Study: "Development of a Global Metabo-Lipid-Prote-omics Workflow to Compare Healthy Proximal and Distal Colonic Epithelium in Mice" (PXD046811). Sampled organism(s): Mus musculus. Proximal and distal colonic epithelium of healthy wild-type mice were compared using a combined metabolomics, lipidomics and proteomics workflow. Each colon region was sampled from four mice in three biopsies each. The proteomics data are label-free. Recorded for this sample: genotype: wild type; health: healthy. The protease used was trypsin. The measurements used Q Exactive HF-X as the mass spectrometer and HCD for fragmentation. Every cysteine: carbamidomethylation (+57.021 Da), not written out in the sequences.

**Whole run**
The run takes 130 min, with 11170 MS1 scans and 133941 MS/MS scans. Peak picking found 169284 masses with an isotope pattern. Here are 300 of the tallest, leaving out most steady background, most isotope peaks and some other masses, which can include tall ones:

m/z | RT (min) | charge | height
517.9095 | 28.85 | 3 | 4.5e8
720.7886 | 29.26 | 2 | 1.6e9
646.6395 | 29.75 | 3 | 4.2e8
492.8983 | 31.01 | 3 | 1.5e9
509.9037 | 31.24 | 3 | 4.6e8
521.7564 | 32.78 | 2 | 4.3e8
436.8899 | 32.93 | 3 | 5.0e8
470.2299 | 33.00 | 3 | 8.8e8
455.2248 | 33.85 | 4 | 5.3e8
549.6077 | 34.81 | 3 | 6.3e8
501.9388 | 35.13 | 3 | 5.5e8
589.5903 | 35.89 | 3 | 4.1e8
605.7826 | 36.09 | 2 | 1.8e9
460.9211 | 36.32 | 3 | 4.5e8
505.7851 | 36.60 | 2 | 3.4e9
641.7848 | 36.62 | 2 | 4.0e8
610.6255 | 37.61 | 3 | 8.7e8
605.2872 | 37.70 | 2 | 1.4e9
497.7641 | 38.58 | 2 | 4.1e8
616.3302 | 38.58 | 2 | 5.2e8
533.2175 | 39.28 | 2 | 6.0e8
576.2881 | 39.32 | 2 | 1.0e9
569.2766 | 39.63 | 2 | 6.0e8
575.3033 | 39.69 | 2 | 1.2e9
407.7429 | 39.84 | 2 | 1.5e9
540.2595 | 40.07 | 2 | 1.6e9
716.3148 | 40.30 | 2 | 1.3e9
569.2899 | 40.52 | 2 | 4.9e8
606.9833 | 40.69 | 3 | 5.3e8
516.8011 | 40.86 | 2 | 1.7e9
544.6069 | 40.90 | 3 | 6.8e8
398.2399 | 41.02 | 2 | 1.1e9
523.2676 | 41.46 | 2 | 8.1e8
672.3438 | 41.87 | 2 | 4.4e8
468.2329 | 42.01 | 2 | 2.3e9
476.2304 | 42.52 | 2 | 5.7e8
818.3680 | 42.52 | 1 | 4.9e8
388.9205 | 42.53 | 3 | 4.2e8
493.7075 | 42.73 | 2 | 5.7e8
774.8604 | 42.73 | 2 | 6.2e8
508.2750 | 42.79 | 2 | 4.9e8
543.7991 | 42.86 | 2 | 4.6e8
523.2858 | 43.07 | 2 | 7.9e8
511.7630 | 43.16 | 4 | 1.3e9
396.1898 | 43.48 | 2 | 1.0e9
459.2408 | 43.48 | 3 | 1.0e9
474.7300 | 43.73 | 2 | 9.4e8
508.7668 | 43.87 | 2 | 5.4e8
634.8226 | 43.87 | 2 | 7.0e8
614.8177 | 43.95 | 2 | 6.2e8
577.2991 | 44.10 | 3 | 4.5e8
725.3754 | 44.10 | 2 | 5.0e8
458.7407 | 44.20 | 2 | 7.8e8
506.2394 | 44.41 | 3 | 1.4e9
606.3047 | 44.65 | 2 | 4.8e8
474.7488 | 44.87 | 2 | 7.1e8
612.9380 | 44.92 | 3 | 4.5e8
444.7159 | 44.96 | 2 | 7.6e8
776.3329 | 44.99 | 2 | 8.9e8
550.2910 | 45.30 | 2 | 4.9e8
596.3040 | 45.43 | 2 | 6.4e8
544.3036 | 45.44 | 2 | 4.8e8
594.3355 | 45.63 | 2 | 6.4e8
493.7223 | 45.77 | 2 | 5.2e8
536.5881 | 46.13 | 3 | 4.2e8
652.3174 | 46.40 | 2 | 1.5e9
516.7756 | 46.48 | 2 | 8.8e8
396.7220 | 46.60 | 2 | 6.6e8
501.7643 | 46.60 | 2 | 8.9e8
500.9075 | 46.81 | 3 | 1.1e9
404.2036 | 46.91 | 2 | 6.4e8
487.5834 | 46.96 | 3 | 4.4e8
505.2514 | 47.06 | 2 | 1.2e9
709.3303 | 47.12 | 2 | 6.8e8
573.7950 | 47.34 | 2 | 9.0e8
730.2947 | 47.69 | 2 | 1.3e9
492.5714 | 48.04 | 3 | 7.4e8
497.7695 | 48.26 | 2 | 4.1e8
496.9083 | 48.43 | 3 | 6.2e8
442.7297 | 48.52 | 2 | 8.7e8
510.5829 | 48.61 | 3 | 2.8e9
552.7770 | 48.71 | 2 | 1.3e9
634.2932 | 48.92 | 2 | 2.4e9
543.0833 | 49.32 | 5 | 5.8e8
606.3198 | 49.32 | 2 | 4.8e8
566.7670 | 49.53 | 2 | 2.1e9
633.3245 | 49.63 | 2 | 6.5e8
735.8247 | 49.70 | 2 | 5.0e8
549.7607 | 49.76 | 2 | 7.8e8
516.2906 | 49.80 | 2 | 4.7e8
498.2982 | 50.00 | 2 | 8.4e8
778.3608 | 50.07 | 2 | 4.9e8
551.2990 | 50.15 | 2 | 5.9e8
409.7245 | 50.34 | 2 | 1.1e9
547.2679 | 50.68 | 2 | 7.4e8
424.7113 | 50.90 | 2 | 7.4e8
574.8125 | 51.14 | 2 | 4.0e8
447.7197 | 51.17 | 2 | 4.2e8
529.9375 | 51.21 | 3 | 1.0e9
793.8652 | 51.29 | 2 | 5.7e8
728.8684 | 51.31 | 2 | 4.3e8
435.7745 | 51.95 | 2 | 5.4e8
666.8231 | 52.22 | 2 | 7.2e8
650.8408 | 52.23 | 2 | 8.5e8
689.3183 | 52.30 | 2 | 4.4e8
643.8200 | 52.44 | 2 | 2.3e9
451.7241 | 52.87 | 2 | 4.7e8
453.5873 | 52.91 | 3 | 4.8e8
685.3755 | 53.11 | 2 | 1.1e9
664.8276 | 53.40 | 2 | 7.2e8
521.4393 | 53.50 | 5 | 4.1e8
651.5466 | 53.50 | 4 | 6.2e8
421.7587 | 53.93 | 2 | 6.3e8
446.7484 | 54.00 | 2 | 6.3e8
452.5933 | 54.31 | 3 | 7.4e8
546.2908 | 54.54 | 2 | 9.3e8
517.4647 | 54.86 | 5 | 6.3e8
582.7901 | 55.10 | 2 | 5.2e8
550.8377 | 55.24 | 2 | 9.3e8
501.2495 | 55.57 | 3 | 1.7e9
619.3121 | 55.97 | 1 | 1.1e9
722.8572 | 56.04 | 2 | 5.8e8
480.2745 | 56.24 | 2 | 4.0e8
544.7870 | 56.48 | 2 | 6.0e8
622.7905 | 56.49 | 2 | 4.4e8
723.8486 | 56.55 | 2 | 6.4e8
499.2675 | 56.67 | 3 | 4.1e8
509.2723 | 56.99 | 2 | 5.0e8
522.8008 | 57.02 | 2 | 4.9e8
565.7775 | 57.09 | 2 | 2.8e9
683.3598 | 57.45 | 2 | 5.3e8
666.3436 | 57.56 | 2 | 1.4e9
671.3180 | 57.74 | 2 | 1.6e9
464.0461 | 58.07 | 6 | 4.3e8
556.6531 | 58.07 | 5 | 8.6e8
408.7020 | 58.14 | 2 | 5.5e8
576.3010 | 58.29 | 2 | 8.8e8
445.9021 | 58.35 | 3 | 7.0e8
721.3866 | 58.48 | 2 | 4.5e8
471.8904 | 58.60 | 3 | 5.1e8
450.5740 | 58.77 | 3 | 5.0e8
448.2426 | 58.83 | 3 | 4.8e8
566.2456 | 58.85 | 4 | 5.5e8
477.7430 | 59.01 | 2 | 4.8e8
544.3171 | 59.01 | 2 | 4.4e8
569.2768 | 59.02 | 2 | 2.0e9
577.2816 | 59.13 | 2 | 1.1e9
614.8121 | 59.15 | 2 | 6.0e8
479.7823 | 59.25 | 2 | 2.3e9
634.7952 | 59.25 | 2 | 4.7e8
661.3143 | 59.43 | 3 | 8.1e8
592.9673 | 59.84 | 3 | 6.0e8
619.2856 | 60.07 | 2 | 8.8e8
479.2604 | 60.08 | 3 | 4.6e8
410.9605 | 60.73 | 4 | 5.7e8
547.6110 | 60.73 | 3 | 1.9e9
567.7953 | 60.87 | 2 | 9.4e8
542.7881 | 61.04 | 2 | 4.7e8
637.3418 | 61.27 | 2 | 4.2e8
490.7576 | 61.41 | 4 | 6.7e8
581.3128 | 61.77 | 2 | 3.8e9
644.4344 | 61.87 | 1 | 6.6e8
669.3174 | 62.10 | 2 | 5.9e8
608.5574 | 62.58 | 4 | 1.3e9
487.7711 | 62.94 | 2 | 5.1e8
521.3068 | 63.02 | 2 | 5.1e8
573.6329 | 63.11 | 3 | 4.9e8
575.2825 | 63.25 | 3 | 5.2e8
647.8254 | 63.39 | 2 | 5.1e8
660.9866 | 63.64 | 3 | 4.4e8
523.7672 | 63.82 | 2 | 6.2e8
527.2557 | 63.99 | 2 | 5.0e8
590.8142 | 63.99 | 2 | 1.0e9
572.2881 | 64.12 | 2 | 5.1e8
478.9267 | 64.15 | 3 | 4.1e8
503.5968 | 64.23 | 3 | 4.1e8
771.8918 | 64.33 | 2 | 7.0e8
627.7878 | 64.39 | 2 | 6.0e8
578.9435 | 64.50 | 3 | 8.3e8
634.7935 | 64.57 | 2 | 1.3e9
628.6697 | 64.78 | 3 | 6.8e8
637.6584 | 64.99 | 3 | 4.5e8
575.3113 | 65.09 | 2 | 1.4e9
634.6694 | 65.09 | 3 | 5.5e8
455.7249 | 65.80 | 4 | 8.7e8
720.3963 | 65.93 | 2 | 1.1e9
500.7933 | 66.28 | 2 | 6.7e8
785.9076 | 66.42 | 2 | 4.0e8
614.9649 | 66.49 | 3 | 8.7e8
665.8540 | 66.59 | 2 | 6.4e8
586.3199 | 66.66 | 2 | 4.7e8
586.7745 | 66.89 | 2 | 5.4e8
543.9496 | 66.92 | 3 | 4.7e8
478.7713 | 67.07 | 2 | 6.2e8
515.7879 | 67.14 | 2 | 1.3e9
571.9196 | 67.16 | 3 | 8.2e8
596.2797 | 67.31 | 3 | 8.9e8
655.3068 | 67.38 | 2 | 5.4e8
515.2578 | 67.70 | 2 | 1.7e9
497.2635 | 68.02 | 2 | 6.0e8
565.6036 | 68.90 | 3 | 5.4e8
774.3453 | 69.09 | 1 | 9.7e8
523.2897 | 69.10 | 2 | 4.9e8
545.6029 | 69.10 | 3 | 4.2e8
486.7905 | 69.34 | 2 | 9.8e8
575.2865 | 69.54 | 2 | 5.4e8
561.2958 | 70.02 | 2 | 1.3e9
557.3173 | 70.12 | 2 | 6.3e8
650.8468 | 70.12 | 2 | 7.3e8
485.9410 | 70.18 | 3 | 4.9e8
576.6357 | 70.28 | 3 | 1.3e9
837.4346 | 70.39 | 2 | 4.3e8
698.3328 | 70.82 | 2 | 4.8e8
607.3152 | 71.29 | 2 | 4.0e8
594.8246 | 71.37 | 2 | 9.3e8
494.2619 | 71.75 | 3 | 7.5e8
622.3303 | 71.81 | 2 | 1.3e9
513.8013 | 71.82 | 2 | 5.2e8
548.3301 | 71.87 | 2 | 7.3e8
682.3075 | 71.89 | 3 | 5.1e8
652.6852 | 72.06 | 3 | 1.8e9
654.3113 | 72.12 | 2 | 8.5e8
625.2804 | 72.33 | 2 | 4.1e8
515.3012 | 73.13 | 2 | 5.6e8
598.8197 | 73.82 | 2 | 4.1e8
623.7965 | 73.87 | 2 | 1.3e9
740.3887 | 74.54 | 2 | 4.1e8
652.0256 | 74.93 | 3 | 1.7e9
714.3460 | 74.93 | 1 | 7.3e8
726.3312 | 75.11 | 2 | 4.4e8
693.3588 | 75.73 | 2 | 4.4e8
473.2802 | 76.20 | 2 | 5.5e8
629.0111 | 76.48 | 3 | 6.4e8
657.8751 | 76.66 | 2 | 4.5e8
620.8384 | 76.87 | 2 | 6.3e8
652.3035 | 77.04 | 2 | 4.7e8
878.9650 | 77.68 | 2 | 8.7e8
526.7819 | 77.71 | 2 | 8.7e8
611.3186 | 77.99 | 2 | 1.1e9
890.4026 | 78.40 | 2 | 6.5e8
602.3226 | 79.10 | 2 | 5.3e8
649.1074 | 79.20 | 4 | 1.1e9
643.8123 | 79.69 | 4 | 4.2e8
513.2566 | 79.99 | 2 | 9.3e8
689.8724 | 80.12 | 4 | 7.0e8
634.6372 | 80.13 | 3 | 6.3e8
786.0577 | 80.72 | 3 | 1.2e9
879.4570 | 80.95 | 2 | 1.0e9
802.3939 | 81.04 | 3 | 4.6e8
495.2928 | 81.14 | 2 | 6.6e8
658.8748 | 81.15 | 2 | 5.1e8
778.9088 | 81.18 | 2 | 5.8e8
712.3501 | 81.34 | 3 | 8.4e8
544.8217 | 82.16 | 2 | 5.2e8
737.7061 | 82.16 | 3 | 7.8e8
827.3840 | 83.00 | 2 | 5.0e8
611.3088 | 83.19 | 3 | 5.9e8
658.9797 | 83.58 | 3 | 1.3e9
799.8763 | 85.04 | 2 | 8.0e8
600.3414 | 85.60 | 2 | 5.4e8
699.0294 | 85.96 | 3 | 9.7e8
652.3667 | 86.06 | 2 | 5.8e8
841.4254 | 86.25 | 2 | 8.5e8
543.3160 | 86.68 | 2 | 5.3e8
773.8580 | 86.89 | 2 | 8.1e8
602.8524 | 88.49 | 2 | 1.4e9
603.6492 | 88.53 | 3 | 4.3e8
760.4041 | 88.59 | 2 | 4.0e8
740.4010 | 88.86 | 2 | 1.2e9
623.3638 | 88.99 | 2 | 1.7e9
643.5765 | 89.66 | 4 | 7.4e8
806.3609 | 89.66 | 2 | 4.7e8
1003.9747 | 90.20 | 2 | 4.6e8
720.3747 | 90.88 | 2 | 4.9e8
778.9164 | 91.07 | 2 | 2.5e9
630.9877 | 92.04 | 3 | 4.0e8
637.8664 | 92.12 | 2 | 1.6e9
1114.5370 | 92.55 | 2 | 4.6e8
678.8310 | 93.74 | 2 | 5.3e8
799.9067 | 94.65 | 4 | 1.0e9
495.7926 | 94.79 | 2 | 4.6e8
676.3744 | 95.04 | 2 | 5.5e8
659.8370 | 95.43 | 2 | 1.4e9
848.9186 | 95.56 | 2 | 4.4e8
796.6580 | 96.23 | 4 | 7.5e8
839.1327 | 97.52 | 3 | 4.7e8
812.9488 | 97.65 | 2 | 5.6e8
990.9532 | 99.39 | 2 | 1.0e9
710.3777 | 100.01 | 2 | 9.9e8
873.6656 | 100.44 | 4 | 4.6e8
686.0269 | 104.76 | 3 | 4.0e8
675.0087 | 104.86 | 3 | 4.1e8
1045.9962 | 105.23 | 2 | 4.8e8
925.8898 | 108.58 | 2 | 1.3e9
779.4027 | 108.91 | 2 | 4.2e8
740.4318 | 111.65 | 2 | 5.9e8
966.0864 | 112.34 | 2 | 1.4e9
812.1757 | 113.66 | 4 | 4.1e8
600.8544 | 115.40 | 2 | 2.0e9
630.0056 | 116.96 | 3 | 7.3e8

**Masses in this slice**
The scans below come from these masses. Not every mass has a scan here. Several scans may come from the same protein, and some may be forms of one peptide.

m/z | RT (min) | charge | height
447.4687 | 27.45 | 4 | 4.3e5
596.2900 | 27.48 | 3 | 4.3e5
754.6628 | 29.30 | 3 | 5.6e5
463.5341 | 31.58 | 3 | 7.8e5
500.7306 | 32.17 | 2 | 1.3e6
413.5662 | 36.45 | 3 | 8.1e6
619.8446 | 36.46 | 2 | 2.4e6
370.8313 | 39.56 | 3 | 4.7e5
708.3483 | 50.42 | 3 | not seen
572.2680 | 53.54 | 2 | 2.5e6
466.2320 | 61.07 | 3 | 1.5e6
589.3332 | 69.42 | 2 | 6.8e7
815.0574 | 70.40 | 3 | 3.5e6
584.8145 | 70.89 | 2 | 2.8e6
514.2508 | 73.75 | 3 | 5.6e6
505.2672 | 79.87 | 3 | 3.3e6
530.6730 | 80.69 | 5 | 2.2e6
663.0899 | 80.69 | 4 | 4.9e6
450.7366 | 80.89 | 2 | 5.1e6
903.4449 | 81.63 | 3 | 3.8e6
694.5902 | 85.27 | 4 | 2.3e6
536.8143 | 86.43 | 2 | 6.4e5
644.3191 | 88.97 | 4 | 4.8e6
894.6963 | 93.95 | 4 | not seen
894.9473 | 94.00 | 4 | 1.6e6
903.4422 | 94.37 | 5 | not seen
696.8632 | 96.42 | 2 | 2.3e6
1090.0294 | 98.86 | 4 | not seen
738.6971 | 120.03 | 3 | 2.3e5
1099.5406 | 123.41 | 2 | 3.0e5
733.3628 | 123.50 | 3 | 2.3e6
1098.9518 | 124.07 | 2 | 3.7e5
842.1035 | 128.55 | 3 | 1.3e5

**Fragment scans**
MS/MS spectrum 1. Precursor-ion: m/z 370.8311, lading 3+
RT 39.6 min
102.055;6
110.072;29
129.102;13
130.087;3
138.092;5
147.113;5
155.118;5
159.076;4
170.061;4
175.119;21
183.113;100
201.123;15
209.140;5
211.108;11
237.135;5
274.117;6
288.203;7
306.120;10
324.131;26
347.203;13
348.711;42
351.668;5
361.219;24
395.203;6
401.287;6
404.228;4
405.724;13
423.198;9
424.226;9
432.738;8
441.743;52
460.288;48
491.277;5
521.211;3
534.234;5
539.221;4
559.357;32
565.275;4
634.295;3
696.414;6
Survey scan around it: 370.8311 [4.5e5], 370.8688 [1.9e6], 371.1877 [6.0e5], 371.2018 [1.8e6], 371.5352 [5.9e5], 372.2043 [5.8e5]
Sequence: NMYHQFDR (prob. 0.90)
From: Phosphatidylinositol-3,5-bisphosphate 3-phosphatase MTMR6 (Mtmr6, Q8VE11)
Assigned peaks: Imm-H = 110.072; y1 = 175.119; y5 2+ = 351.668; y4 = 565.275
Likely also present: EVGEHVVSVR (3+, m/z 370.87): y3 = 361.219; y4 = 460.288; y5 = 559.357; y6 = 696.414

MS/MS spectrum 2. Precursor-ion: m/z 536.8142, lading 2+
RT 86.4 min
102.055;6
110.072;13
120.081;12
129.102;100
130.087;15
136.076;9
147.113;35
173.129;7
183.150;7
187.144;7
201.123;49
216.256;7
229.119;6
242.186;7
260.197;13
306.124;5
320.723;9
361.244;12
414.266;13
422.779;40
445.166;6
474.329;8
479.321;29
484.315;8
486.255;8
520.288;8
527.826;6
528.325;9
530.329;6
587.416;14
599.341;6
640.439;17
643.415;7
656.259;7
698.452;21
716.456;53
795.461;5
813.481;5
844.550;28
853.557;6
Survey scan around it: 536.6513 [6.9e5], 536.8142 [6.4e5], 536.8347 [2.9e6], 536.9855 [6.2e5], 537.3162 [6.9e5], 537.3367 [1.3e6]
Sequence: KEDLLVDLK (prob. 0.75)
Assigned peaks: Imm-E = 102.055; y1-H2O = 129.102; y1-NH3 = 130.087; y1 = 147.113; y2-H2O = 242.186; y2 = 260.197; b4 = 486.255; b5 = 599.341
Likely also present: DLKEILTLK (2+, m/z 536.83): b2 = 229.119; y3 = 361.244; y4 = 474.329; y5 = 587.416; y6 = 716.456; y7 = 844.550

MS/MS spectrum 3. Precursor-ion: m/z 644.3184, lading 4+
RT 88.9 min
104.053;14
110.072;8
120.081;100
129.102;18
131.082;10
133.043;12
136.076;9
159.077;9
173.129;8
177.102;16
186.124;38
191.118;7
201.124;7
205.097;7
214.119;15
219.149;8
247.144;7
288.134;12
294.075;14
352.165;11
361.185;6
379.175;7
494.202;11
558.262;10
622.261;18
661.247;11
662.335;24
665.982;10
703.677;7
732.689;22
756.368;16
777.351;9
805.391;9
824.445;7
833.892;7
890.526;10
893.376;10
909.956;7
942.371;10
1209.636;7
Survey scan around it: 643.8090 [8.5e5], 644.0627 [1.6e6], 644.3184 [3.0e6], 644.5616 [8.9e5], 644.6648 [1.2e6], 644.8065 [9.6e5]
Sequence: none found
Some peaks fit a peptide that may have been co-isolated: GFFIKPTVFGDVQDGM(ox)R (3+, m/z 643.99): b2 = 205.097; b3 = 352.165; y3 = 379.175; y4 = 494.202; y5 = 622.261; y8 = 893.376; b11 = 1209.636

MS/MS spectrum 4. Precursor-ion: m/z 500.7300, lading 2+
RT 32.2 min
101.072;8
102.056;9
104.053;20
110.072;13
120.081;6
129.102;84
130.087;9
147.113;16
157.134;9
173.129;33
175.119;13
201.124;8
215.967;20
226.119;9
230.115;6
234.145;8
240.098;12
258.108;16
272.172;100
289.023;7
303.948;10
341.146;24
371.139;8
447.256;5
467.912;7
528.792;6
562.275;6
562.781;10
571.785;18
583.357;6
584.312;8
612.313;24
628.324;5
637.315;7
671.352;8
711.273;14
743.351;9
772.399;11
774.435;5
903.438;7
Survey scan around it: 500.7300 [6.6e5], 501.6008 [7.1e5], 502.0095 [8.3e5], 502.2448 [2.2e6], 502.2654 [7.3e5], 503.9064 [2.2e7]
Sequence: QEMPQDPR (prob. 0.99)
From: Small glutamine-rich tetratricopeptide repeat-containing protein alpha (Sgta, Q8BJU0)
Assigned peaks: a1 = 101.072; Imm-E = 102.056; Imm-M = 104.053; y1 = 175.119; a2 = 230.115; b2-H2O = 240.098; b2 = 258.108; y2 = 272.172; int. PQD = 341.146; b3-H2O = 371.139; y5 = 612.313; b6-H2O = 711.273; y6 = 743.351
Likely also present: VKEQLMTSHNVSK (3+, m/z 500.93): y1 = 147.113; y2 = 234.145; y4 = 447.256; y5 = 584.312; y6 = 671.352; y7 = 772.399; y8 = 903.438

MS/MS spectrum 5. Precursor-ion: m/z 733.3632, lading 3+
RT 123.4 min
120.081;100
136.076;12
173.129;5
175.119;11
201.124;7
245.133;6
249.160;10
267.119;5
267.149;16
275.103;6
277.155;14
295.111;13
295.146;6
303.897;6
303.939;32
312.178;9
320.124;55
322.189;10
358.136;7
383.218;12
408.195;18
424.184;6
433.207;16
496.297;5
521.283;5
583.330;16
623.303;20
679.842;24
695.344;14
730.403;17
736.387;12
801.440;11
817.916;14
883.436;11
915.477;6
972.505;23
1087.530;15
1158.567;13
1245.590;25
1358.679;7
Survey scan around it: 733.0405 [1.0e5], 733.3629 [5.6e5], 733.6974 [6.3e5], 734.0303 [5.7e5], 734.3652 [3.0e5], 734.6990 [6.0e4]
Sequence: DGFLMYLLSADGNAFSLAHR (prob. 0.99)
From: 1-phosphatidylinositol 4,5-bisphosphate phosphodiesterase delta-1 (Plcd1, Q8R3B1)
Assigned peaks: Imm-F = 120.081; Imm-Y = 136.076; int. LS-CO = 173.129; y1 = 175.119; int. LS = 201.124; int. LM = 245.133; int. YL-CO = 249.160; int. MY-CO = 267.119; int. YL = 277.155; int. MY = 295.111; y2-NH3 = 295.146; y2 = 312.178; b3 = 320.124; int. LAH = 322.189; int. ADGN = 358.136; y3 = 383.218; int. LMY = 408.195; b4 = 433.207; y4 = 496.297; int. LMYL = 521.283; y5 = 583.330; y12 2+ = 623.303; y13 2+ = 679.842; y6 = 730.403; y14 2+ = 736.387; y7 = 801.440; y15 2+ = 817.916; y16 2+ = 883.436; y8 = 915.477; y9 = 972.505; y10 = 1087.530; y11 = 1158.567; y12 = 1245.590; y13 = 1358.679

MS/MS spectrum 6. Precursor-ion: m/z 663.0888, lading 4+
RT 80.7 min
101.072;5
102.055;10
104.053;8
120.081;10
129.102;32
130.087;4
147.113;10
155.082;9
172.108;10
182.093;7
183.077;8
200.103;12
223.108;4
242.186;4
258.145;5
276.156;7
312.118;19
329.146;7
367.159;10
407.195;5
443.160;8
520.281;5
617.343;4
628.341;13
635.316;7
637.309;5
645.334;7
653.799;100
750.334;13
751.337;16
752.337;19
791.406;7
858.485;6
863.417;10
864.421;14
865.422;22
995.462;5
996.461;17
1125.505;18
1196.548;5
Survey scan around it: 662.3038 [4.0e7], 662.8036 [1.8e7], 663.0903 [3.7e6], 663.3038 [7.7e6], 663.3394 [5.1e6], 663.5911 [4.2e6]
Sequence: LKTEGNEQMKLENFEAAVHLYGK (prob. 0.60)
From: Small glutamine-rich tetratricopeptide repeat-containing protein alpha (Sgta, Q8BJU0), if the peptide is right
Assigned peaks: Imm-Q = 101.072; Imm-E = 102.055; Imm-M = 104.053; Imm-F = 120.081; y1-H2O = 129.102; y1-NH3 = 130.087; y1 = 147.113; b2 = 242.186; y5 = 617.343; y8 = 858.485
Likely also present: QAEMLDDLMEK (2+, m/z 661.80): b2 = 200.103; y2 = 276.156; b3 = 329.146; y3 = 407.195; y4 = 520.281; y6 = 750.334; y7 = 863.417

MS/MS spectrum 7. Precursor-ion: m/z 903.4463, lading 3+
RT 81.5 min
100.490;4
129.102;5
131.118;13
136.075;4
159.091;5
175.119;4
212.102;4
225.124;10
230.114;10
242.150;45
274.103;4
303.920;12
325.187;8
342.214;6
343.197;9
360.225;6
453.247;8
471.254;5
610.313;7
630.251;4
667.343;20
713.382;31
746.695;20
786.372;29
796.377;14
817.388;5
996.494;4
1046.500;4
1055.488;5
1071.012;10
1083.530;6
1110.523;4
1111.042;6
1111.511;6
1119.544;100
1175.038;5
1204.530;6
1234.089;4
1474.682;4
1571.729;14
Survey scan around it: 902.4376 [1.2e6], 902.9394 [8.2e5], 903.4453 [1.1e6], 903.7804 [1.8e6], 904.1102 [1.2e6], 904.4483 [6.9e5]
Sequence: LQTQPPSLSGQPPMYSGTLDCFRK (prob. 0.90)
From: Mitochondrial carnitine/acylcarnitine carrier protein (Slc25a20, Q9Z2Z6)
Assigned peaks: y1-H2O = 129.102; Imm-Y = 136.075; int. QT-H2O = 212.102; b2-NH3 = 225.124; int. QT = 230.114; b2 = 242.150; b3-H2O = 325.187; b3 = 343.197; b4-H2O = 453.247; b4 = 471.254; y4 = 610.313; y13 2+ = 786.372; y8 = 996.494; y19 2+ = 1071.012; y9 = 1083.530; y20-H2O 2+ = 1110.523; y20 2+ = 1119.544; y22 2+ = 1234.089; y12 = 1474.682; y13 = 1571.729

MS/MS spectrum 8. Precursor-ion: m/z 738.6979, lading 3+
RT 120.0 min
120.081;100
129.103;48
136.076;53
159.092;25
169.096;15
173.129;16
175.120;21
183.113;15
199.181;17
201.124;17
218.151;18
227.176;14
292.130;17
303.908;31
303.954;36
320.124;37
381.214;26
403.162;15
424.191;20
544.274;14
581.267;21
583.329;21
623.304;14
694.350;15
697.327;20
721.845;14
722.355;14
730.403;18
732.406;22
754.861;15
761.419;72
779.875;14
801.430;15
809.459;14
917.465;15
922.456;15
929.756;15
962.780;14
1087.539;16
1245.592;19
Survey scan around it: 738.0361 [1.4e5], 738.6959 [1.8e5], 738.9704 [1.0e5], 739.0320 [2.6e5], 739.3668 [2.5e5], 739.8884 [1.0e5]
Compared with scan 5, this peptide measures about 16.00 Da heavier. Recurring here: scan 5's b3, y1, y5, y6, y7, y10, y12 and y12 2+.
Sequence: DGFLM(ox)YLLSADGNAFSLAHR (prob. 0.90)
From: 1-phosphatidylinositol 4,5-bisphosphate phosphodiesterase delta-1 (Plcd1, Q8R3B1)
Assigned peaks: Imm-F = 120.081; Imm-Y = 136.076; y1 = 175.120; a3 = 292.130; b3 = 320.124; int. LM(ox)Y = 424.191; y10 2+ = 544.274; y5 = 583.329; y12 2+ = 623.304; y6 = 730.403; y7 = 801.430; y10 = 1087.539; y12 = 1245.592

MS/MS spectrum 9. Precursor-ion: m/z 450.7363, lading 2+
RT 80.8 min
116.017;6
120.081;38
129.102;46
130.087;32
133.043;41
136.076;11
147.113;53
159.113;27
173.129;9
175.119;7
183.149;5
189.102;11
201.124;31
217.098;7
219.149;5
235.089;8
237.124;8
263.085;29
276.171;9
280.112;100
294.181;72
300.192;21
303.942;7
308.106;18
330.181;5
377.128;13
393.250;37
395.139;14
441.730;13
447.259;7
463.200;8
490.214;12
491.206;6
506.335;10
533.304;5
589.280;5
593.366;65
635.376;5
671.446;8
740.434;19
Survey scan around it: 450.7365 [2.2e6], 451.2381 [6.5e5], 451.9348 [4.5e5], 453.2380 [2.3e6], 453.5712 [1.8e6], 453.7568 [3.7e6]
Sequence: CFSIVFK (prob. 0.99)
From: 1-phosphatidylinositol 4,5-bisphosphate phosphodiesterase delta-1 (Plcd1, Q8R3B1)
Assigned peaks: Imm-F = 120.081; y1-H2O = 129.102; y1-NH3 = 130.087; a1 = 133.043; y1 = 147.113; int. SI-CO = 173.129; int. SI = 201.124; y2-H2O = 276.171; a2 = 280.112; y2 = 294.181; int. SIV = 300.192; b2 = 308.106; b3-H2O = 377.128; y3 = 393.250; b3 = 395.139; precursor-H2O 2+ = 441.730; int. FSIV = 447.259; b4-H2O = 490.214; y4 = 506.335; b5-H2O = 589.280; y5 = 593.366; y6 = 740.434

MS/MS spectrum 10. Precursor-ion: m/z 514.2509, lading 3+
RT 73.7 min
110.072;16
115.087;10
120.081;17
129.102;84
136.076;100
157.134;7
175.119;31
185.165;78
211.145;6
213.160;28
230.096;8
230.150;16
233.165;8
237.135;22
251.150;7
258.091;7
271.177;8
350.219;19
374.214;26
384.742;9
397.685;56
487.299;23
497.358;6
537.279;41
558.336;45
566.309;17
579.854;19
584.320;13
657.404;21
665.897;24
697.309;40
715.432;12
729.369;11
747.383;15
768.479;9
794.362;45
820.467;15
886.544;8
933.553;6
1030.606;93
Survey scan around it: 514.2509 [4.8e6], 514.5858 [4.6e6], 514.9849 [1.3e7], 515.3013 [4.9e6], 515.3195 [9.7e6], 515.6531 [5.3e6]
Sequence: VHLFSYPCSQFR (prob. 0.99)
From: Echinoderm microtubule-associated protein-like 1 (Eml1, Q05BC3)
Assigned peaks: Imm-H = 110.072; Imm-F = 120.081; Imm-Y = 136.076; y1 = 175.119; int. PC-CO = 230.096; b2 = 237.135; int. HL = 251.150; int. PC = 258.091; b3 = 350.219; y6 2+ = 397.685; y4 = 537.279; b5-H2O = 566.309; b5 = 584.320; y5 = 697.309; b6-H2O = 729.369; b6 = 747.383; y6 = 794.362

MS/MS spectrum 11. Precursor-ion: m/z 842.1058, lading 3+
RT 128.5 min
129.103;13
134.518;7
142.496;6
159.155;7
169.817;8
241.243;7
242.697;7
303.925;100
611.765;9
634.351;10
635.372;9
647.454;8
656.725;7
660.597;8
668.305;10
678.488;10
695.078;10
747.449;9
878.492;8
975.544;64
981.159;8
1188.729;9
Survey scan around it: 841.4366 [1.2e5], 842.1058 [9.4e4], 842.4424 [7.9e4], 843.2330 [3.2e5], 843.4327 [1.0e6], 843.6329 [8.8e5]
Sequence: ADGGDGSKWNYALLVPMLGLAAFR selected as M+2 (prob. 0.60)
From: Coiled-coil domain-containing protein 127 (Ccdc127, Q3TC33), if the peptide is right
Assigned peaks: b12 2+ = 611.765; b13 2+ = 668.305; y7 = 747.449; y8 = 878.492; y9 = 975.544

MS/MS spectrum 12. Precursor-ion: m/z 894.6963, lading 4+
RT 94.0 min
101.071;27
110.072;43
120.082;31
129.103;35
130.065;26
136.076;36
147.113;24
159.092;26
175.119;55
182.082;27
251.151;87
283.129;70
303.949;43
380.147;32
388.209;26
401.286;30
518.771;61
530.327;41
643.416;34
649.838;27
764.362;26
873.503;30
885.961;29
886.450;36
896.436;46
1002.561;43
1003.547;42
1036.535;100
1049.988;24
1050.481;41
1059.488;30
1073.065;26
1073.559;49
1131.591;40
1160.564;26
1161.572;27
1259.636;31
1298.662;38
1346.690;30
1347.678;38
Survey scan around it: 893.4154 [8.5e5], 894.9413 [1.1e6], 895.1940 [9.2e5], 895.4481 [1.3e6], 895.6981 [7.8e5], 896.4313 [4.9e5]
Sequence: EGPPGHSKGELAPELGEDTQSLSQEETELELLR (prob. 0.90)
From: DNA polymerase delta subunit 4 (Pold4, Q9CWP8)
Assigned peaks: Imm-Q = 101.071; Imm-H = 110.072; y1 = 175.119; y3 = 401.286; y4 = 530.327; y5 = 643.416; y7 = 873.503; y8 = 1002.561; b21-H2O 2+ = 1049.988; b21-NH3 2+ = 1050.481; y9 = 1131.591; b12 = 1160.564; b12 13C = 1161.572; y10 = 1259.636; y11 = 1346.690

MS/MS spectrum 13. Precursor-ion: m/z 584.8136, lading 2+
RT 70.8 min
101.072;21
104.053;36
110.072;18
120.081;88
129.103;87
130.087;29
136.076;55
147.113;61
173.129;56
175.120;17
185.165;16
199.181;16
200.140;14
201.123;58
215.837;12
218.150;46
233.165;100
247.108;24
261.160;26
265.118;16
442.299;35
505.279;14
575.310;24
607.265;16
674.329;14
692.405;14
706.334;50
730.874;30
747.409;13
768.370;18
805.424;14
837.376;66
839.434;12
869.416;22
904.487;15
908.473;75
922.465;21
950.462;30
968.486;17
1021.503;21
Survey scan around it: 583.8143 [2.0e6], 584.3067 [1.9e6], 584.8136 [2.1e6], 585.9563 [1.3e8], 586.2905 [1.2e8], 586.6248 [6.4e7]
Sequence: FITDSYPVVK (prob. 0.90)
From: DNA polymerase delta subunit 4 (Pold4, Q9CWP8)
Assigned peaks: Imm-F = 120.081; y1-H2O = 129.103; y1-NH3 = 130.087; Imm-Y = 136.076; y1 = 147.113; a2 = 233.165; b2 = 261.160; y4 = 442.299; y6 = 692.405; y8 = 908.473

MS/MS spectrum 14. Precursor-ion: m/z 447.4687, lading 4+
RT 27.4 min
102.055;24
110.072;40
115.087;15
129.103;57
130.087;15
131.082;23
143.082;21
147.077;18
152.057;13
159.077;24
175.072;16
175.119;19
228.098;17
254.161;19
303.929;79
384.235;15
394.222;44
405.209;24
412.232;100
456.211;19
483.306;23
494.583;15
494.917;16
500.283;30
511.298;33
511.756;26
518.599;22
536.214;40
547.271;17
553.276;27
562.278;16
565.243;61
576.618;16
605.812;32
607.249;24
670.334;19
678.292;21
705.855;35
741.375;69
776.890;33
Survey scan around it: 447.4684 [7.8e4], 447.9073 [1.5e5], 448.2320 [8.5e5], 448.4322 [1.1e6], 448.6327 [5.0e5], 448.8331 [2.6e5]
Sequence: IVHRNDGTETVCTER (prob. 0.90)
From: General transcription factor 3C polypeptide 5 (Gtf3c5, Q8R2T8)
Assigned peaks: Imm-E = 102.055; Imm-H = 110.072; y1 = 175.119; y3 = 405.209; b9 2+ = 511.756; b10-H2O 2+ = 553.276; b10 2+ = 562.278; y4 = 565.243

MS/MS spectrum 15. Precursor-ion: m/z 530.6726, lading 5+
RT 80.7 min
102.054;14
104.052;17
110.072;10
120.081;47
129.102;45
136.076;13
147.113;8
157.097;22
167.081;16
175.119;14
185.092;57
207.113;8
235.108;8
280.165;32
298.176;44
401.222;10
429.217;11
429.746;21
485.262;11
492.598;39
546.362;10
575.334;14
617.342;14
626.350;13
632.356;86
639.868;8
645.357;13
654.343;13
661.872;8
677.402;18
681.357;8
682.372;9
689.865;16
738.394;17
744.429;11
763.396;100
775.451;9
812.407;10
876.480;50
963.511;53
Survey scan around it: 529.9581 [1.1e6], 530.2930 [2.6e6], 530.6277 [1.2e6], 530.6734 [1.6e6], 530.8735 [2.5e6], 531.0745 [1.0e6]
Sequence: LKTEGNEQMKLENFEAAVHLYGK (prob. 0.60)
From: Small glutamine-rich tetratricopeptide repeat-containing protein alpha (Sgta, Q8BJU0), if the peptide is right
Assigned peaks: Imm-E = 102.054; Imm-M = 104.052; Imm-H = 110.072; Imm-F = 120.081; y1-H2O = 129.102; Imm-Y = 136.076; y1 = 147.113; y8 2+ = 429.746; y9-H2O 2+ = 485.262; y5 = 617.342

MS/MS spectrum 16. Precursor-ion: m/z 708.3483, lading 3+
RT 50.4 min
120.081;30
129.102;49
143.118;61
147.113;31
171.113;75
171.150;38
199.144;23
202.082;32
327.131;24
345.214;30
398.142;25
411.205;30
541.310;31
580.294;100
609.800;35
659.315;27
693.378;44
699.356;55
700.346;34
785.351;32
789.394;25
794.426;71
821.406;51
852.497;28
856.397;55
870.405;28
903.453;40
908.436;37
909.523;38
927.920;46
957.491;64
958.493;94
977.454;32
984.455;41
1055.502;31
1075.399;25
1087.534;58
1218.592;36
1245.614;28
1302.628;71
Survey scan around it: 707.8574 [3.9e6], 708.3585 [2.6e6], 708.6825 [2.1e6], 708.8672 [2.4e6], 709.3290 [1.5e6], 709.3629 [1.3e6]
Sequence: NSESKPKEPAFSPEEGYVK (prob. 0.90)
From: Echinoderm microtubule-associated protein-like 1 (Eml1, Q05BC3)
Assigned peaks: Imm-F = 120.081; y1-H2O = 129.102; y1 = 147.113; b2 = 202.082; y7 2+ = 411.205; b13 2+ = 700.346; y14 2+ = 789.394; y7 = 821.406; y8 = 908.436; y9 = 1055.502; b12 = 1302.628

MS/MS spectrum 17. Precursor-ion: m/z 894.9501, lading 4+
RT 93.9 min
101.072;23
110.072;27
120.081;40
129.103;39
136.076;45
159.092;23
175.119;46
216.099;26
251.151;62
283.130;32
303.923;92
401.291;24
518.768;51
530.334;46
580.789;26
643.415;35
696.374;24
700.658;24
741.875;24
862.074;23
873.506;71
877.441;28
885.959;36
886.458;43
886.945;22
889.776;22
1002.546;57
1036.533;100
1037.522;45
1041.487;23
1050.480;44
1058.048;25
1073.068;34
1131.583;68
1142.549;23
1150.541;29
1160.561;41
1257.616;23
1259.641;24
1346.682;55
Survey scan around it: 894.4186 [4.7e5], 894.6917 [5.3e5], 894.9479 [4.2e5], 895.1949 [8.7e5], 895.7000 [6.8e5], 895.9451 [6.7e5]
Sequence: EGPPGHSKGELAPELGEDTQSLSQEETELELLR selected as M+1 (prob. 0.85)
From: DNA polymerase delta subunit 4 (Pold4, Q9CWP8)
Assigned peaks: Imm-Q = 101.072; Imm-H = 110.072; y1 = 175.119; int. QS = 216.099; y3 = 401.291; y4 = 530.334; b12 2+ = 580.789; y5 = 643.415; b15-NH3 2+ = 741.875; y7 = 873.506; y8 = 1002.546; b21-NH3 2+ = 1050.480; y9 = 1131.583; b12-H2O = 1142.549; b23-NH3 2+ = 1150.541; b12 = 1160.561; b13 = 1257.616; y10 = 1259.641; y11 = 1346.682

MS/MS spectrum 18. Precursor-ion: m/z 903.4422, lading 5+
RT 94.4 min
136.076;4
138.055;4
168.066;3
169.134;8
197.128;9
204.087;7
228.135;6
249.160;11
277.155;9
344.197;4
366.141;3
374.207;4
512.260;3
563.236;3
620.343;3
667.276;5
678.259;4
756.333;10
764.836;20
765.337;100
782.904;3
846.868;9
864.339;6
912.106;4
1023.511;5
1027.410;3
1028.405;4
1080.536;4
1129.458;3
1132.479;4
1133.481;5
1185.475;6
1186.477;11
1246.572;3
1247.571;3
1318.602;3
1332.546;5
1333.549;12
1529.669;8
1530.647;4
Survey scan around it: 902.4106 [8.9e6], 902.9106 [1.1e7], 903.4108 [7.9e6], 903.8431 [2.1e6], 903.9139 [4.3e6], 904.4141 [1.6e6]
Sequence: RVYQDMNQPLSHYLVSSSHNTYLLEDQLTGPSSTEAYIR (prob. 0.60)
From: 1-phosphatidylinositol 4,5-bisphosphate phosphodiesterase delta-1 (Plcd1, Q8R3B1), if the peptide is right
Assigned peaks: Imm-Y = 136.076; y9 2+ = 512.260; b23 3+ = 912.106; y9 = 1023.511; y10 = 1080.536

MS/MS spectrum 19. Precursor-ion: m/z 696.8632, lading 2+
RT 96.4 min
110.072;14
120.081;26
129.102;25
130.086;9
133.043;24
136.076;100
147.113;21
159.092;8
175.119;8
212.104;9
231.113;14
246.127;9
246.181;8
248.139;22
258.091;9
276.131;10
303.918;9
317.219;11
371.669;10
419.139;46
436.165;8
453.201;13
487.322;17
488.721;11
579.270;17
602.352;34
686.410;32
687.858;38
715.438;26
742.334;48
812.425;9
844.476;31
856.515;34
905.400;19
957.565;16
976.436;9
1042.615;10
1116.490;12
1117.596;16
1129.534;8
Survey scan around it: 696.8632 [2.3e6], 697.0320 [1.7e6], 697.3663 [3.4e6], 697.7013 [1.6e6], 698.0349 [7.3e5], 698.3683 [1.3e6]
Sequence: QFCLELN(deam)GLAVK (prob. 0.99)
From: MOB-like protein phocein (Mob4, Q6PEB6)
Assigned peaks: Imm-F = 120.081; y1-H2O = 129.102; y1-NH3 = 130.086; Imm-C(cam) = 133.043; y1 = 147.113; y2 = 246.181; a2 = 248.139; b2 = 276.131; y3 = 317.219; b3-NH3 = 419.139; b3 = 436.165; y5 = 487.322; y6 = 602.352; precursor-H2O 2+ = 687.858; y7 = 715.438; y8 = 844.476; y9 = 957.565; y10 = 1117.596; b10-H2O = 1129.534

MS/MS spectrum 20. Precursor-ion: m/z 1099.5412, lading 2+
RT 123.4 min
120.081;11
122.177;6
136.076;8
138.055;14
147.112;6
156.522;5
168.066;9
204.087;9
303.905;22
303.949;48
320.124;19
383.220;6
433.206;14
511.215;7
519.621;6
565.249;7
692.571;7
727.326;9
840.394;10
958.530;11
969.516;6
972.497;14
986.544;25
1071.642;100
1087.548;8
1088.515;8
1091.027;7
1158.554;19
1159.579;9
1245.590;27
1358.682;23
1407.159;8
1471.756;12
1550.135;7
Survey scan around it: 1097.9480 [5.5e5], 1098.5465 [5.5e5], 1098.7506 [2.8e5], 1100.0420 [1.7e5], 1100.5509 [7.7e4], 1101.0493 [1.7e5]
Same neutral mass as scan 5, in a different charge state and at about the same time. Shared peaks include that scan's b3, b4, y3, y9, y10, y11, y12 and y13.
Sequence: DGFLMYLLSADGNAFSLAHR (prob. 0.90)
From: 1-phosphatidylinositol 4,5-bisphosphate phosphodiesterase delta-1 (Plcd1, Q8R3B1)
Assigned peaks: Imm-F = 120.081; Imm-Y = 136.076; b3 = 320.124; y3 = 383.220; b4 = 433.206; b7 = 840.394; y9 = 972.497; y10 = 1087.548; precursor-NH3 2+ = 1091.027; y11 = 1158.554; y12 = 1245.590; y13 = 1358.682; y14 = 1471.756

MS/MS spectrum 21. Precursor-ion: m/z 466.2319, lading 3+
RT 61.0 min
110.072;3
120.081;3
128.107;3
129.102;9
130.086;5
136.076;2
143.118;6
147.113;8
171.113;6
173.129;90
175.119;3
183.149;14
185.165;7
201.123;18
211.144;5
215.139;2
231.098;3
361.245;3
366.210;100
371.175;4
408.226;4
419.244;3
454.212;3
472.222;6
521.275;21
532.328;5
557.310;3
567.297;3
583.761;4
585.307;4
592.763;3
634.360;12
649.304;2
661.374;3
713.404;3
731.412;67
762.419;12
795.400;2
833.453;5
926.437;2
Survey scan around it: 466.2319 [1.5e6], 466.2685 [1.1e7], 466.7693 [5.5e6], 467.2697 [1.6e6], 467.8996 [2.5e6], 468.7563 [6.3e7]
Sequence: VLEEMESRFEK (prob. 0.85)
From: Protein lin-7 homolog C (Lin7c, O88952)
Assigned peaks: Imm-F = 120.081; y1-H2O = 129.102; y1-NH3 = 130.086; y1 = 147.113; a2 = 185.165; y9-H2O 2+ = 583.761; y9 2+ = 592.763; y10 2+ = 649.304; y6 = 795.400; y7 = 926.437

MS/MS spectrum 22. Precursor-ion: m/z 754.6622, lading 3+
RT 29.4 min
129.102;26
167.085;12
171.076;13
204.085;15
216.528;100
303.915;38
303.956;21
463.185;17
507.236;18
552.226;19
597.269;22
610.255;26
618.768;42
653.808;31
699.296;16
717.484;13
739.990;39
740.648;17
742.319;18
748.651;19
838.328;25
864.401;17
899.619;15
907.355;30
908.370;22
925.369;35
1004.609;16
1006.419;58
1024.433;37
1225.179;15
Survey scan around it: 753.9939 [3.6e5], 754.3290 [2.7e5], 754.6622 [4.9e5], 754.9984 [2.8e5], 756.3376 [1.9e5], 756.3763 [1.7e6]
Sequence: KKHQEDEEDEEEEVSESGK selected as M+1 (prob. 0.60)
From: Pre-mRNA-splicing factor ATP-dependent RNA helicase DHX16 (Dhx16, Q921Y1), if the peptide is right
Assigned peaks: b2 2+ = 129.102; y5 = 507.236; y11-H2O 2+ = 610.255; b11 2+ = 699.296; precursor-NH3 3+ = 748.651; y8 = 864.401; y16-H2O 2+ = 925.369

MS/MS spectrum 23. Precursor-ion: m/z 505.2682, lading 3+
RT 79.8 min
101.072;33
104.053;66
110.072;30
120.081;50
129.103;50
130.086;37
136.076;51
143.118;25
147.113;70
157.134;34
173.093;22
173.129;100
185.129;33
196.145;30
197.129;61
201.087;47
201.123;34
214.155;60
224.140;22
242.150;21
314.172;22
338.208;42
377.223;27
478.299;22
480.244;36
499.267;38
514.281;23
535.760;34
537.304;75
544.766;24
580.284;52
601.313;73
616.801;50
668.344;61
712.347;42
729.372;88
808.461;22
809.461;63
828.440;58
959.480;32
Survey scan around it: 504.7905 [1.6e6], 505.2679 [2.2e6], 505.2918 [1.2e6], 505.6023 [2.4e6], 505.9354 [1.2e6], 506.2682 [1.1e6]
Sequence: QLLAEMVQSHMVK (prob. 0.99)
From: von Willebrand factor A domain-containing protein 8 (Vwa8, Q8CC88)
Assigned peaks: a1 = 101.072; Imm-M = 104.053; Imm-H = 110.072; y1-H2O = 129.103; y1-NH3 = 130.086; y1 = 147.113; int. LA-CO = 157.134; int. AE-CO = 173.093; int. LA = 185.129; int. AE = 201.087; a2 = 214.155; b2-H2O = 224.140; b2 = 242.150; int. LAE = 314.172; b3-NH3 = 338.208; y3 = 377.223; y8 2+ = 480.244; precursor-H2O 3+ = 499.267; y4 = 514.281; y9-H2O 2+ = 535.760; b5-H2O = 537.304; y9 2+ = 544.766; y10 2+ = 580.284; y5 = 601.313; b6-H2O = 668.344; y6-NH3 = 712.347; y6 = 729.372; y7 = 828.440; y8 = 959.480

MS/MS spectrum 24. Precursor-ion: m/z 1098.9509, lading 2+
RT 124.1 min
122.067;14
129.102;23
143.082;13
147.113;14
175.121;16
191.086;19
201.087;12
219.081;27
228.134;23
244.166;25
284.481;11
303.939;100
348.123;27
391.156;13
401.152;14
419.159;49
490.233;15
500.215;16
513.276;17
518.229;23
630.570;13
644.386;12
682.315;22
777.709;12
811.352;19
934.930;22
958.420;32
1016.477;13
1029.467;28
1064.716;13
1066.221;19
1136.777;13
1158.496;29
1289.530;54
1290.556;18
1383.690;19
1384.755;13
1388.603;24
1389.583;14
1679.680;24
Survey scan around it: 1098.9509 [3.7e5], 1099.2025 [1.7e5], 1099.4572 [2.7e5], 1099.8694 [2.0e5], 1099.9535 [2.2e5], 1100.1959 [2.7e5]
Sequence: SMEAVCMVMEAFENYEEK (prob. 0.99)
From: von Willebrand factor A domain-containing protein 8 (Vwa8, Q8CC88)
Assigned peaks: y1-H2O = 129.102; y1 = 147.113; a2 = 191.086; int. EA = 201.087; b2 = 219.081; b3 = 348.123; b4-H2O = 401.152; b4 = 419.159; a5 = 490.233; b5-H2O = 500.215; b5 = 518.229; y5 = 682.315; y6 = 811.352; y7 = 958.420; y8 = 1029.467; y9 = 1158.496; y10 = 1289.530; y11 = 1388.603; y13 = 1679.680

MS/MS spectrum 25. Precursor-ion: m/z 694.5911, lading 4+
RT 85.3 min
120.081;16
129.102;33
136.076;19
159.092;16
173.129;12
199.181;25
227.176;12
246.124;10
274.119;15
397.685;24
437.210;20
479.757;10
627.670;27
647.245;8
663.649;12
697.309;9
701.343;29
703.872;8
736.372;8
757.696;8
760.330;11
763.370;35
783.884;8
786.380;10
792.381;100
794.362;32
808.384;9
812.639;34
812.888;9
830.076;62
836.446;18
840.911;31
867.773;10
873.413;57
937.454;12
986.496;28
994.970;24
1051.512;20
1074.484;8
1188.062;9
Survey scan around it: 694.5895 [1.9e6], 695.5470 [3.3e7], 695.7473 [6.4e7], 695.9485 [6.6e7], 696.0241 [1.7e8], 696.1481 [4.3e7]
Compared with scan 10, this peptide measures about 1234.60 Da heavier. The peaks in common include scan 10's y5, y6 and y6 2+.
Sequence: KLLCTGDDFGKVHLFSYPCSQFR (prob. 0.60)
From: Echinoderm microtubule-associated protein-like 1 (Eml1, Q05BC3), if the peptide is right
Assigned peaks: Imm-F = 120.081; Imm-Y = 136.076; y6 2+ = 397.685; y5 = 697.309; b13 2+ = 736.372; y6 = 794.362

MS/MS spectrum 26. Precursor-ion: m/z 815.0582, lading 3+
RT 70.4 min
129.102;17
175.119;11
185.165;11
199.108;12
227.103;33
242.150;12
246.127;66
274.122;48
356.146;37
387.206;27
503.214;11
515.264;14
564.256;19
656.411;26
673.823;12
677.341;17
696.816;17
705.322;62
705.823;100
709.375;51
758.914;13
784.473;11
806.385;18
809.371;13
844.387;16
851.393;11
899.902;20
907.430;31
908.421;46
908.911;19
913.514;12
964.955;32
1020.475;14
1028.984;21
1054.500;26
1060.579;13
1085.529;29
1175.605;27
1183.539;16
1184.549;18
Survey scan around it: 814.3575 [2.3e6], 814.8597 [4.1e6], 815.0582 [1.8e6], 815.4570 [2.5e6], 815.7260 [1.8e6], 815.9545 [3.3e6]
Sequence: CLLQIQASSGENKYSGTLDCAK (prob. 0.90)
From: Mitochondrial carnitine/acylcarnitine carrier protein (Slc25a20, Q9Z2Z6)
Assigned peaks: y1-H2O = 129.102; a2 = 246.127; b2 = 274.122; b3 = 387.206; b4 = 515.264; y16 2+ = 844.387; y8 = 851.393; y17-NH3 2+ = 899.902; y17 2+ = 908.421; y18 2+ = 964.955; y19-NH3 2+ = 1020.475; y19 2+ = 1028.984; y20 2+ = 1085.529
Likely also present: MSPEEFTEIM(ox)NQR (2+, m/z 814.36): y1 = 175.119; y4 = 564.256; y5 = 677.341; y6 = 806.385; y7 = 907.430; y8 = 1054.500; y9 = 1183.539

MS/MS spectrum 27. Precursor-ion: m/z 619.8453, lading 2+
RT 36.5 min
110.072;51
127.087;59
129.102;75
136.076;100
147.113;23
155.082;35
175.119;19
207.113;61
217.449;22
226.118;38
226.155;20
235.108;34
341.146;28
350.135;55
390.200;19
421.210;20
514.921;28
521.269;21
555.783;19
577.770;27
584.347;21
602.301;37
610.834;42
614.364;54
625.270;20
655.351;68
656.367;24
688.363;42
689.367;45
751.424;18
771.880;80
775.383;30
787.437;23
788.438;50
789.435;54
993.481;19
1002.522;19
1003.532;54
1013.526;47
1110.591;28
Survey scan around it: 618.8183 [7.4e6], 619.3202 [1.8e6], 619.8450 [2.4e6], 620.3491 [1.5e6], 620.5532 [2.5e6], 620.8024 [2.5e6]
Sequence: KPSASLPAPSGAR (prob. 0.90)
From: Echinoderm microtubule-associated protein-like 1 (Eml1, Q05BC3)
Assigned peaks: y1 = 175.119; b2 = 226.155; b6 = 584.347; y7 = 655.351; y12 = 1110.591

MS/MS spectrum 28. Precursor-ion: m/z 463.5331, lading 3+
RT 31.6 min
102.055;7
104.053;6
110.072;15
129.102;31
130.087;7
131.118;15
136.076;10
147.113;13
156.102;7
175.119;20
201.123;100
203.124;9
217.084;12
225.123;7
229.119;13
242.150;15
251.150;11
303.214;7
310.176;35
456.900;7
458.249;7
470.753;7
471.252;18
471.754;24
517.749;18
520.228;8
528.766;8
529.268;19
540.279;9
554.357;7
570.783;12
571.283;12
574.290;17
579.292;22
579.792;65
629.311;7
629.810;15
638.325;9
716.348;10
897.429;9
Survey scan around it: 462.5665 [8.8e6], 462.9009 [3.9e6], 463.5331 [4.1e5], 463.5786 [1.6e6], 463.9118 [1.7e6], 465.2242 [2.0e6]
Sequence: DPYCHPVCANR (prob. 0.90)
From: General transcription factor 3C polypeptide 5 (Gtf3c5, Q8R2T8)
Assigned peaks: Imm-H = 110.072; Imm-Y = 136.076; y1 = 175.119; y4 = 520.228; y6 = 716.348

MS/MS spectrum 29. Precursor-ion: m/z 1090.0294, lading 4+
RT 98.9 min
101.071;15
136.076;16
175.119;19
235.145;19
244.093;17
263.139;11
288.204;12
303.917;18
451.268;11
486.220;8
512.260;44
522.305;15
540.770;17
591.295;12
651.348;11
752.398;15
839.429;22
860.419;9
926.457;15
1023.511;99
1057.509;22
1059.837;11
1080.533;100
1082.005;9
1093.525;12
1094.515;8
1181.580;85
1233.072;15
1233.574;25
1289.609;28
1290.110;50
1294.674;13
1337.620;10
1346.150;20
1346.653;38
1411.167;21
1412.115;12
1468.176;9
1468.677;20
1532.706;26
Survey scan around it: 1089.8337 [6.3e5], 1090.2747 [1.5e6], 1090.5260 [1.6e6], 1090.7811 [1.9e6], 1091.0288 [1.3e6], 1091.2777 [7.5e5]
Sequence: VYQDMNQPLSHYLVSSSHNTYLLEDQLTGPSSTEAYIR (prob. 0.90)
From: 1-phosphatidylinositol 4,5-bisphosphate phosphodiesterase delta-1 (Plcd1, Q8R3B1)
Assigned peaks: Imm-Q = 101.071; Imm-Y = 136.076; y1 = 175.119; a2 = 235.145; int. QD = 244.093; b2 = 263.139; y2 = 288.204; y3 = 451.268; int. LEDQ = 486.220; y9 2+ = 512.260; y4 = 522.305; y10 2+ = 540.770; y11 2+ = 591.295; y5 = 651.348; y6 = 752.398; y7 = 839.429; y8 = 926.457; y9 = 1023.511; y10 = 1080.533; y11 = 1181.580; b21 2+ = 1233.072; b21 2+ 13C = 1233.574; b22 2+ = 1289.609; b22 2+ 13C = 1290.110; y12 = 1294.674; b23 2+ = 1346.150; b23 2+ 13C = 1346.653; b25 2+ = 1468.176; b25 2+ 13C = 1468.677

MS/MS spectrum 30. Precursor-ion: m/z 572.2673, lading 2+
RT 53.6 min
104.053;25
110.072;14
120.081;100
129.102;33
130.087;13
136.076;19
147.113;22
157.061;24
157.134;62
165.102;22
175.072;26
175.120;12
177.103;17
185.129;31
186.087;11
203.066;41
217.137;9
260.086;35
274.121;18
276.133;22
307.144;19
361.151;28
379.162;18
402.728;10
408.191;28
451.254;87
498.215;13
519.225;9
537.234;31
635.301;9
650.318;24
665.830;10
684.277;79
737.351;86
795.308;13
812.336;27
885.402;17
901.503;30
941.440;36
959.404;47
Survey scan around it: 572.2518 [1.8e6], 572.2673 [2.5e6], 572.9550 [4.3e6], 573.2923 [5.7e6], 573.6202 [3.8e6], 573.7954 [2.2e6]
Sequence: AIFQGEYCR (prob. 0.99)
From: Tubulointerstitial nephritis antigen-like (Tinag, Q9WUR0)
Assigned peaks: Imm-F = 120.081; Imm-Y = 136.076; a2 = 157.134; y1 = 175.120; b2 = 185.129; y3 = 498.215; y5 = 684.277; y6-NH3 = 795.308; y6 = 812.336; y7 = 959.404
Likely also present: SDGFSIETCK (2+, m/z 572.25): y1 = 147.113; b2 = 203.066; b3 = 260.086; y2 = 307.144; y3 = 408.191; y4 = 537.234; y5 = 650.318; y6 = 737.351; y8 = 941.440

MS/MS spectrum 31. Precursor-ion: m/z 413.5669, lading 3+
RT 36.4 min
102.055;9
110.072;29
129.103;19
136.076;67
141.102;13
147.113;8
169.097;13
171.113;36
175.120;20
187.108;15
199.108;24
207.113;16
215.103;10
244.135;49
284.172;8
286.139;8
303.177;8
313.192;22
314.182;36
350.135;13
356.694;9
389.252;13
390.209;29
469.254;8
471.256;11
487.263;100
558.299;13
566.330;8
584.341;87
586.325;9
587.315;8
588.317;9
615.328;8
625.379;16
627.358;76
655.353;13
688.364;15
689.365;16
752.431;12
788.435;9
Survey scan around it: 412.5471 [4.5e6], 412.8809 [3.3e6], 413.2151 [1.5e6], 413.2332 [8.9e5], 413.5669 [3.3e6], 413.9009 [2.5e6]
The same neutral mass as scan 27, at another charge and at about the same time. The peaks in common include scan 27's b6, y1 and y7.
Sequence: KPSASLPAPSGAR (prob. 0.99)
From: Echinoderm microtubule-associated protein-like 1 (Eml1, Q05BC3)
Assigned peaks: int. PA-CO = 141.102; int. PA = 169.097; y1 = 175.120; y5 2+ = 244.135; y3 = 303.177; y4 = 390.209; y5-H2O = 469.254; b5 = 471.256; y5 = 487.263; y6 = 558.299; b6-H2O = 566.330; b6 = 584.341; y7 = 655.353; b8 = 752.431

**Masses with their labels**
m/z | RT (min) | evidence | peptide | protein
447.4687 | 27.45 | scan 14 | IVHRNDGTETVCTER | Gtf3c5
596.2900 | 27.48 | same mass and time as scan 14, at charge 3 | IVHRNDGTETVCTER | Gtf3c5
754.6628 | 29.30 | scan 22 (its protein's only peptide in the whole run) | KKHQEDEEDEEEEVSESGK selected as M+1 (uncertain) | Dhx16, if the peptide is right (rests on one peptide)
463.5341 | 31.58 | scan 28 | DPYCHPVCANR | Gtf3c5
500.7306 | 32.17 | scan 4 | QEMPQDPR | Sgta
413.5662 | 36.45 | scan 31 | KPSASLPAPSGAR | Eml1
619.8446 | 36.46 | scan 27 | KPSASLPAPSGAR | Eml1
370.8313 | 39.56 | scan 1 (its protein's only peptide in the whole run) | NMYHQFDR | Mtmr6 (rests on one peptide)
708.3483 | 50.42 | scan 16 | NSESKPKEPAFSPEEGYVK | Eml1
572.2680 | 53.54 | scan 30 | AIFQGEYCR | Tinag
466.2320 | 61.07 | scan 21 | VLEEMESRFEK | Lin7c
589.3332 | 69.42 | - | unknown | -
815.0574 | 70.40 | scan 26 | CLLQIQASSGENKYSGTLDCAK | Slc25a20
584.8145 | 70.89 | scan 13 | FITDSYPVVK | Pold4
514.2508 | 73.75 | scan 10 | VHLFSYPCSQFR | Eml1
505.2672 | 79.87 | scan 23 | QLLAEMVQSHMVK | Vwa8
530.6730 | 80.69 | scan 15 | LKTEGNEQMKLENFEAAVHLYGK (uncertain) | Sgta, if the peptide is right
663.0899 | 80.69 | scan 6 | LKTEGNEQMKLENFEAAVHLYGK (uncertain) | Sgta, if the peptide is right
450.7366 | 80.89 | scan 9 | CFSIVFK | Plcd1
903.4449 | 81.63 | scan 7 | LQTQPPSLSGQPPMYSGTLDCFRK | Slc25a20
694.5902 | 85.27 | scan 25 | KLLCTGDDFGKVHLFSYPCSQFR (uncertain) | Eml1, if the peptide is right
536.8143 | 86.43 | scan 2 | KEDLLVDLK (uncertain) | -
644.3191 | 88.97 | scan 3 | unknown | -
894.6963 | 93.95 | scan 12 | EGPPGHSKGELAPELGEDTQSLSQEETELELLR | Pold4
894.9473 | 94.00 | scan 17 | EGPPGHSKGELAPELGEDTQSLSQEETELELLR selected as M+1 | Pold4
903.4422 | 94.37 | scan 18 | RVYQDMNQPLSHYLVSSSHNTYLLEDQLTGPSSTEAYIR (uncertain) | Plcd1, if the peptide is right
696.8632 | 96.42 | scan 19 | QFCLELN(deam)GLAVK | Mob4
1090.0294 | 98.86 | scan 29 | VYQDMNQPLSHYLVSSSHNTYLLEDQLTGPSSTEAYIR | Plcd1
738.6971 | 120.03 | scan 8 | DGFLM(ox)YLLSADGNAFSLAHR | Plcd1
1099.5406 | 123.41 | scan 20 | DGFLMYLLSADGNAFSLAHR | Plcd1
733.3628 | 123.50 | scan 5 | DGFLMYLLSADGNAFSLAHR | Plcd1
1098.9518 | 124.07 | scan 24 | SMEAVCMVMEAFENYEEK | Vwa8
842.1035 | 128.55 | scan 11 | ADGGDGSKWNYALLVPMLGLAAFR selected as M+2 (uncertain) | Ccdc127, if the peptide is right

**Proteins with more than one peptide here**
- Scans 5, 8, 9, 20 and 29: 3 peptides of 1-phosphatidylinositol 4,5-bisphosphate phosphodiesterase delta-1 (Plcd1, Q8R3B1). These scans cover residues 96-102, 273-292 and 294-331 of its 756 residues. Scan 18 may belong here too.
- Scans 7 and 26: 2 peptides of Mitochondrial carnitine/acylcarnitine carrier protein (Slc25a20, Q9Z2Z6). These scans cover residues 38-61 and 136-157 of its 301 residues.
- Scans 10, 16, 27 and 31: 3 peptides of Echinoderm microtubule-associated protein-like 1 (Eml1, Q05BC3). These scans cover residues 106-118, 169-187 and 762-773 of its 814 residues. Scan 25 may belong here too.
- Scans 12, 13 and 17: 2 peptides of DNA polymerase delta subunit 4 (Pold4, Q9CWP8). These scans cover residues 6-15 and 18-50 of its 107 residues.
- Scans 14 and 28: 2 peptides of General transcription factor 3C polypeptide 5 (Gtf3c5, Q8R2T8). These scans cover residues 68-78 and 421-435 of its 520 residues.
- Scans 23 and 24: 2 peptides of von Willebrand factor A domain-containing protein 8 (Vwa8, Q8CC88). These scans cover residues 428-440 and 1738-1755 of its 1905 residues.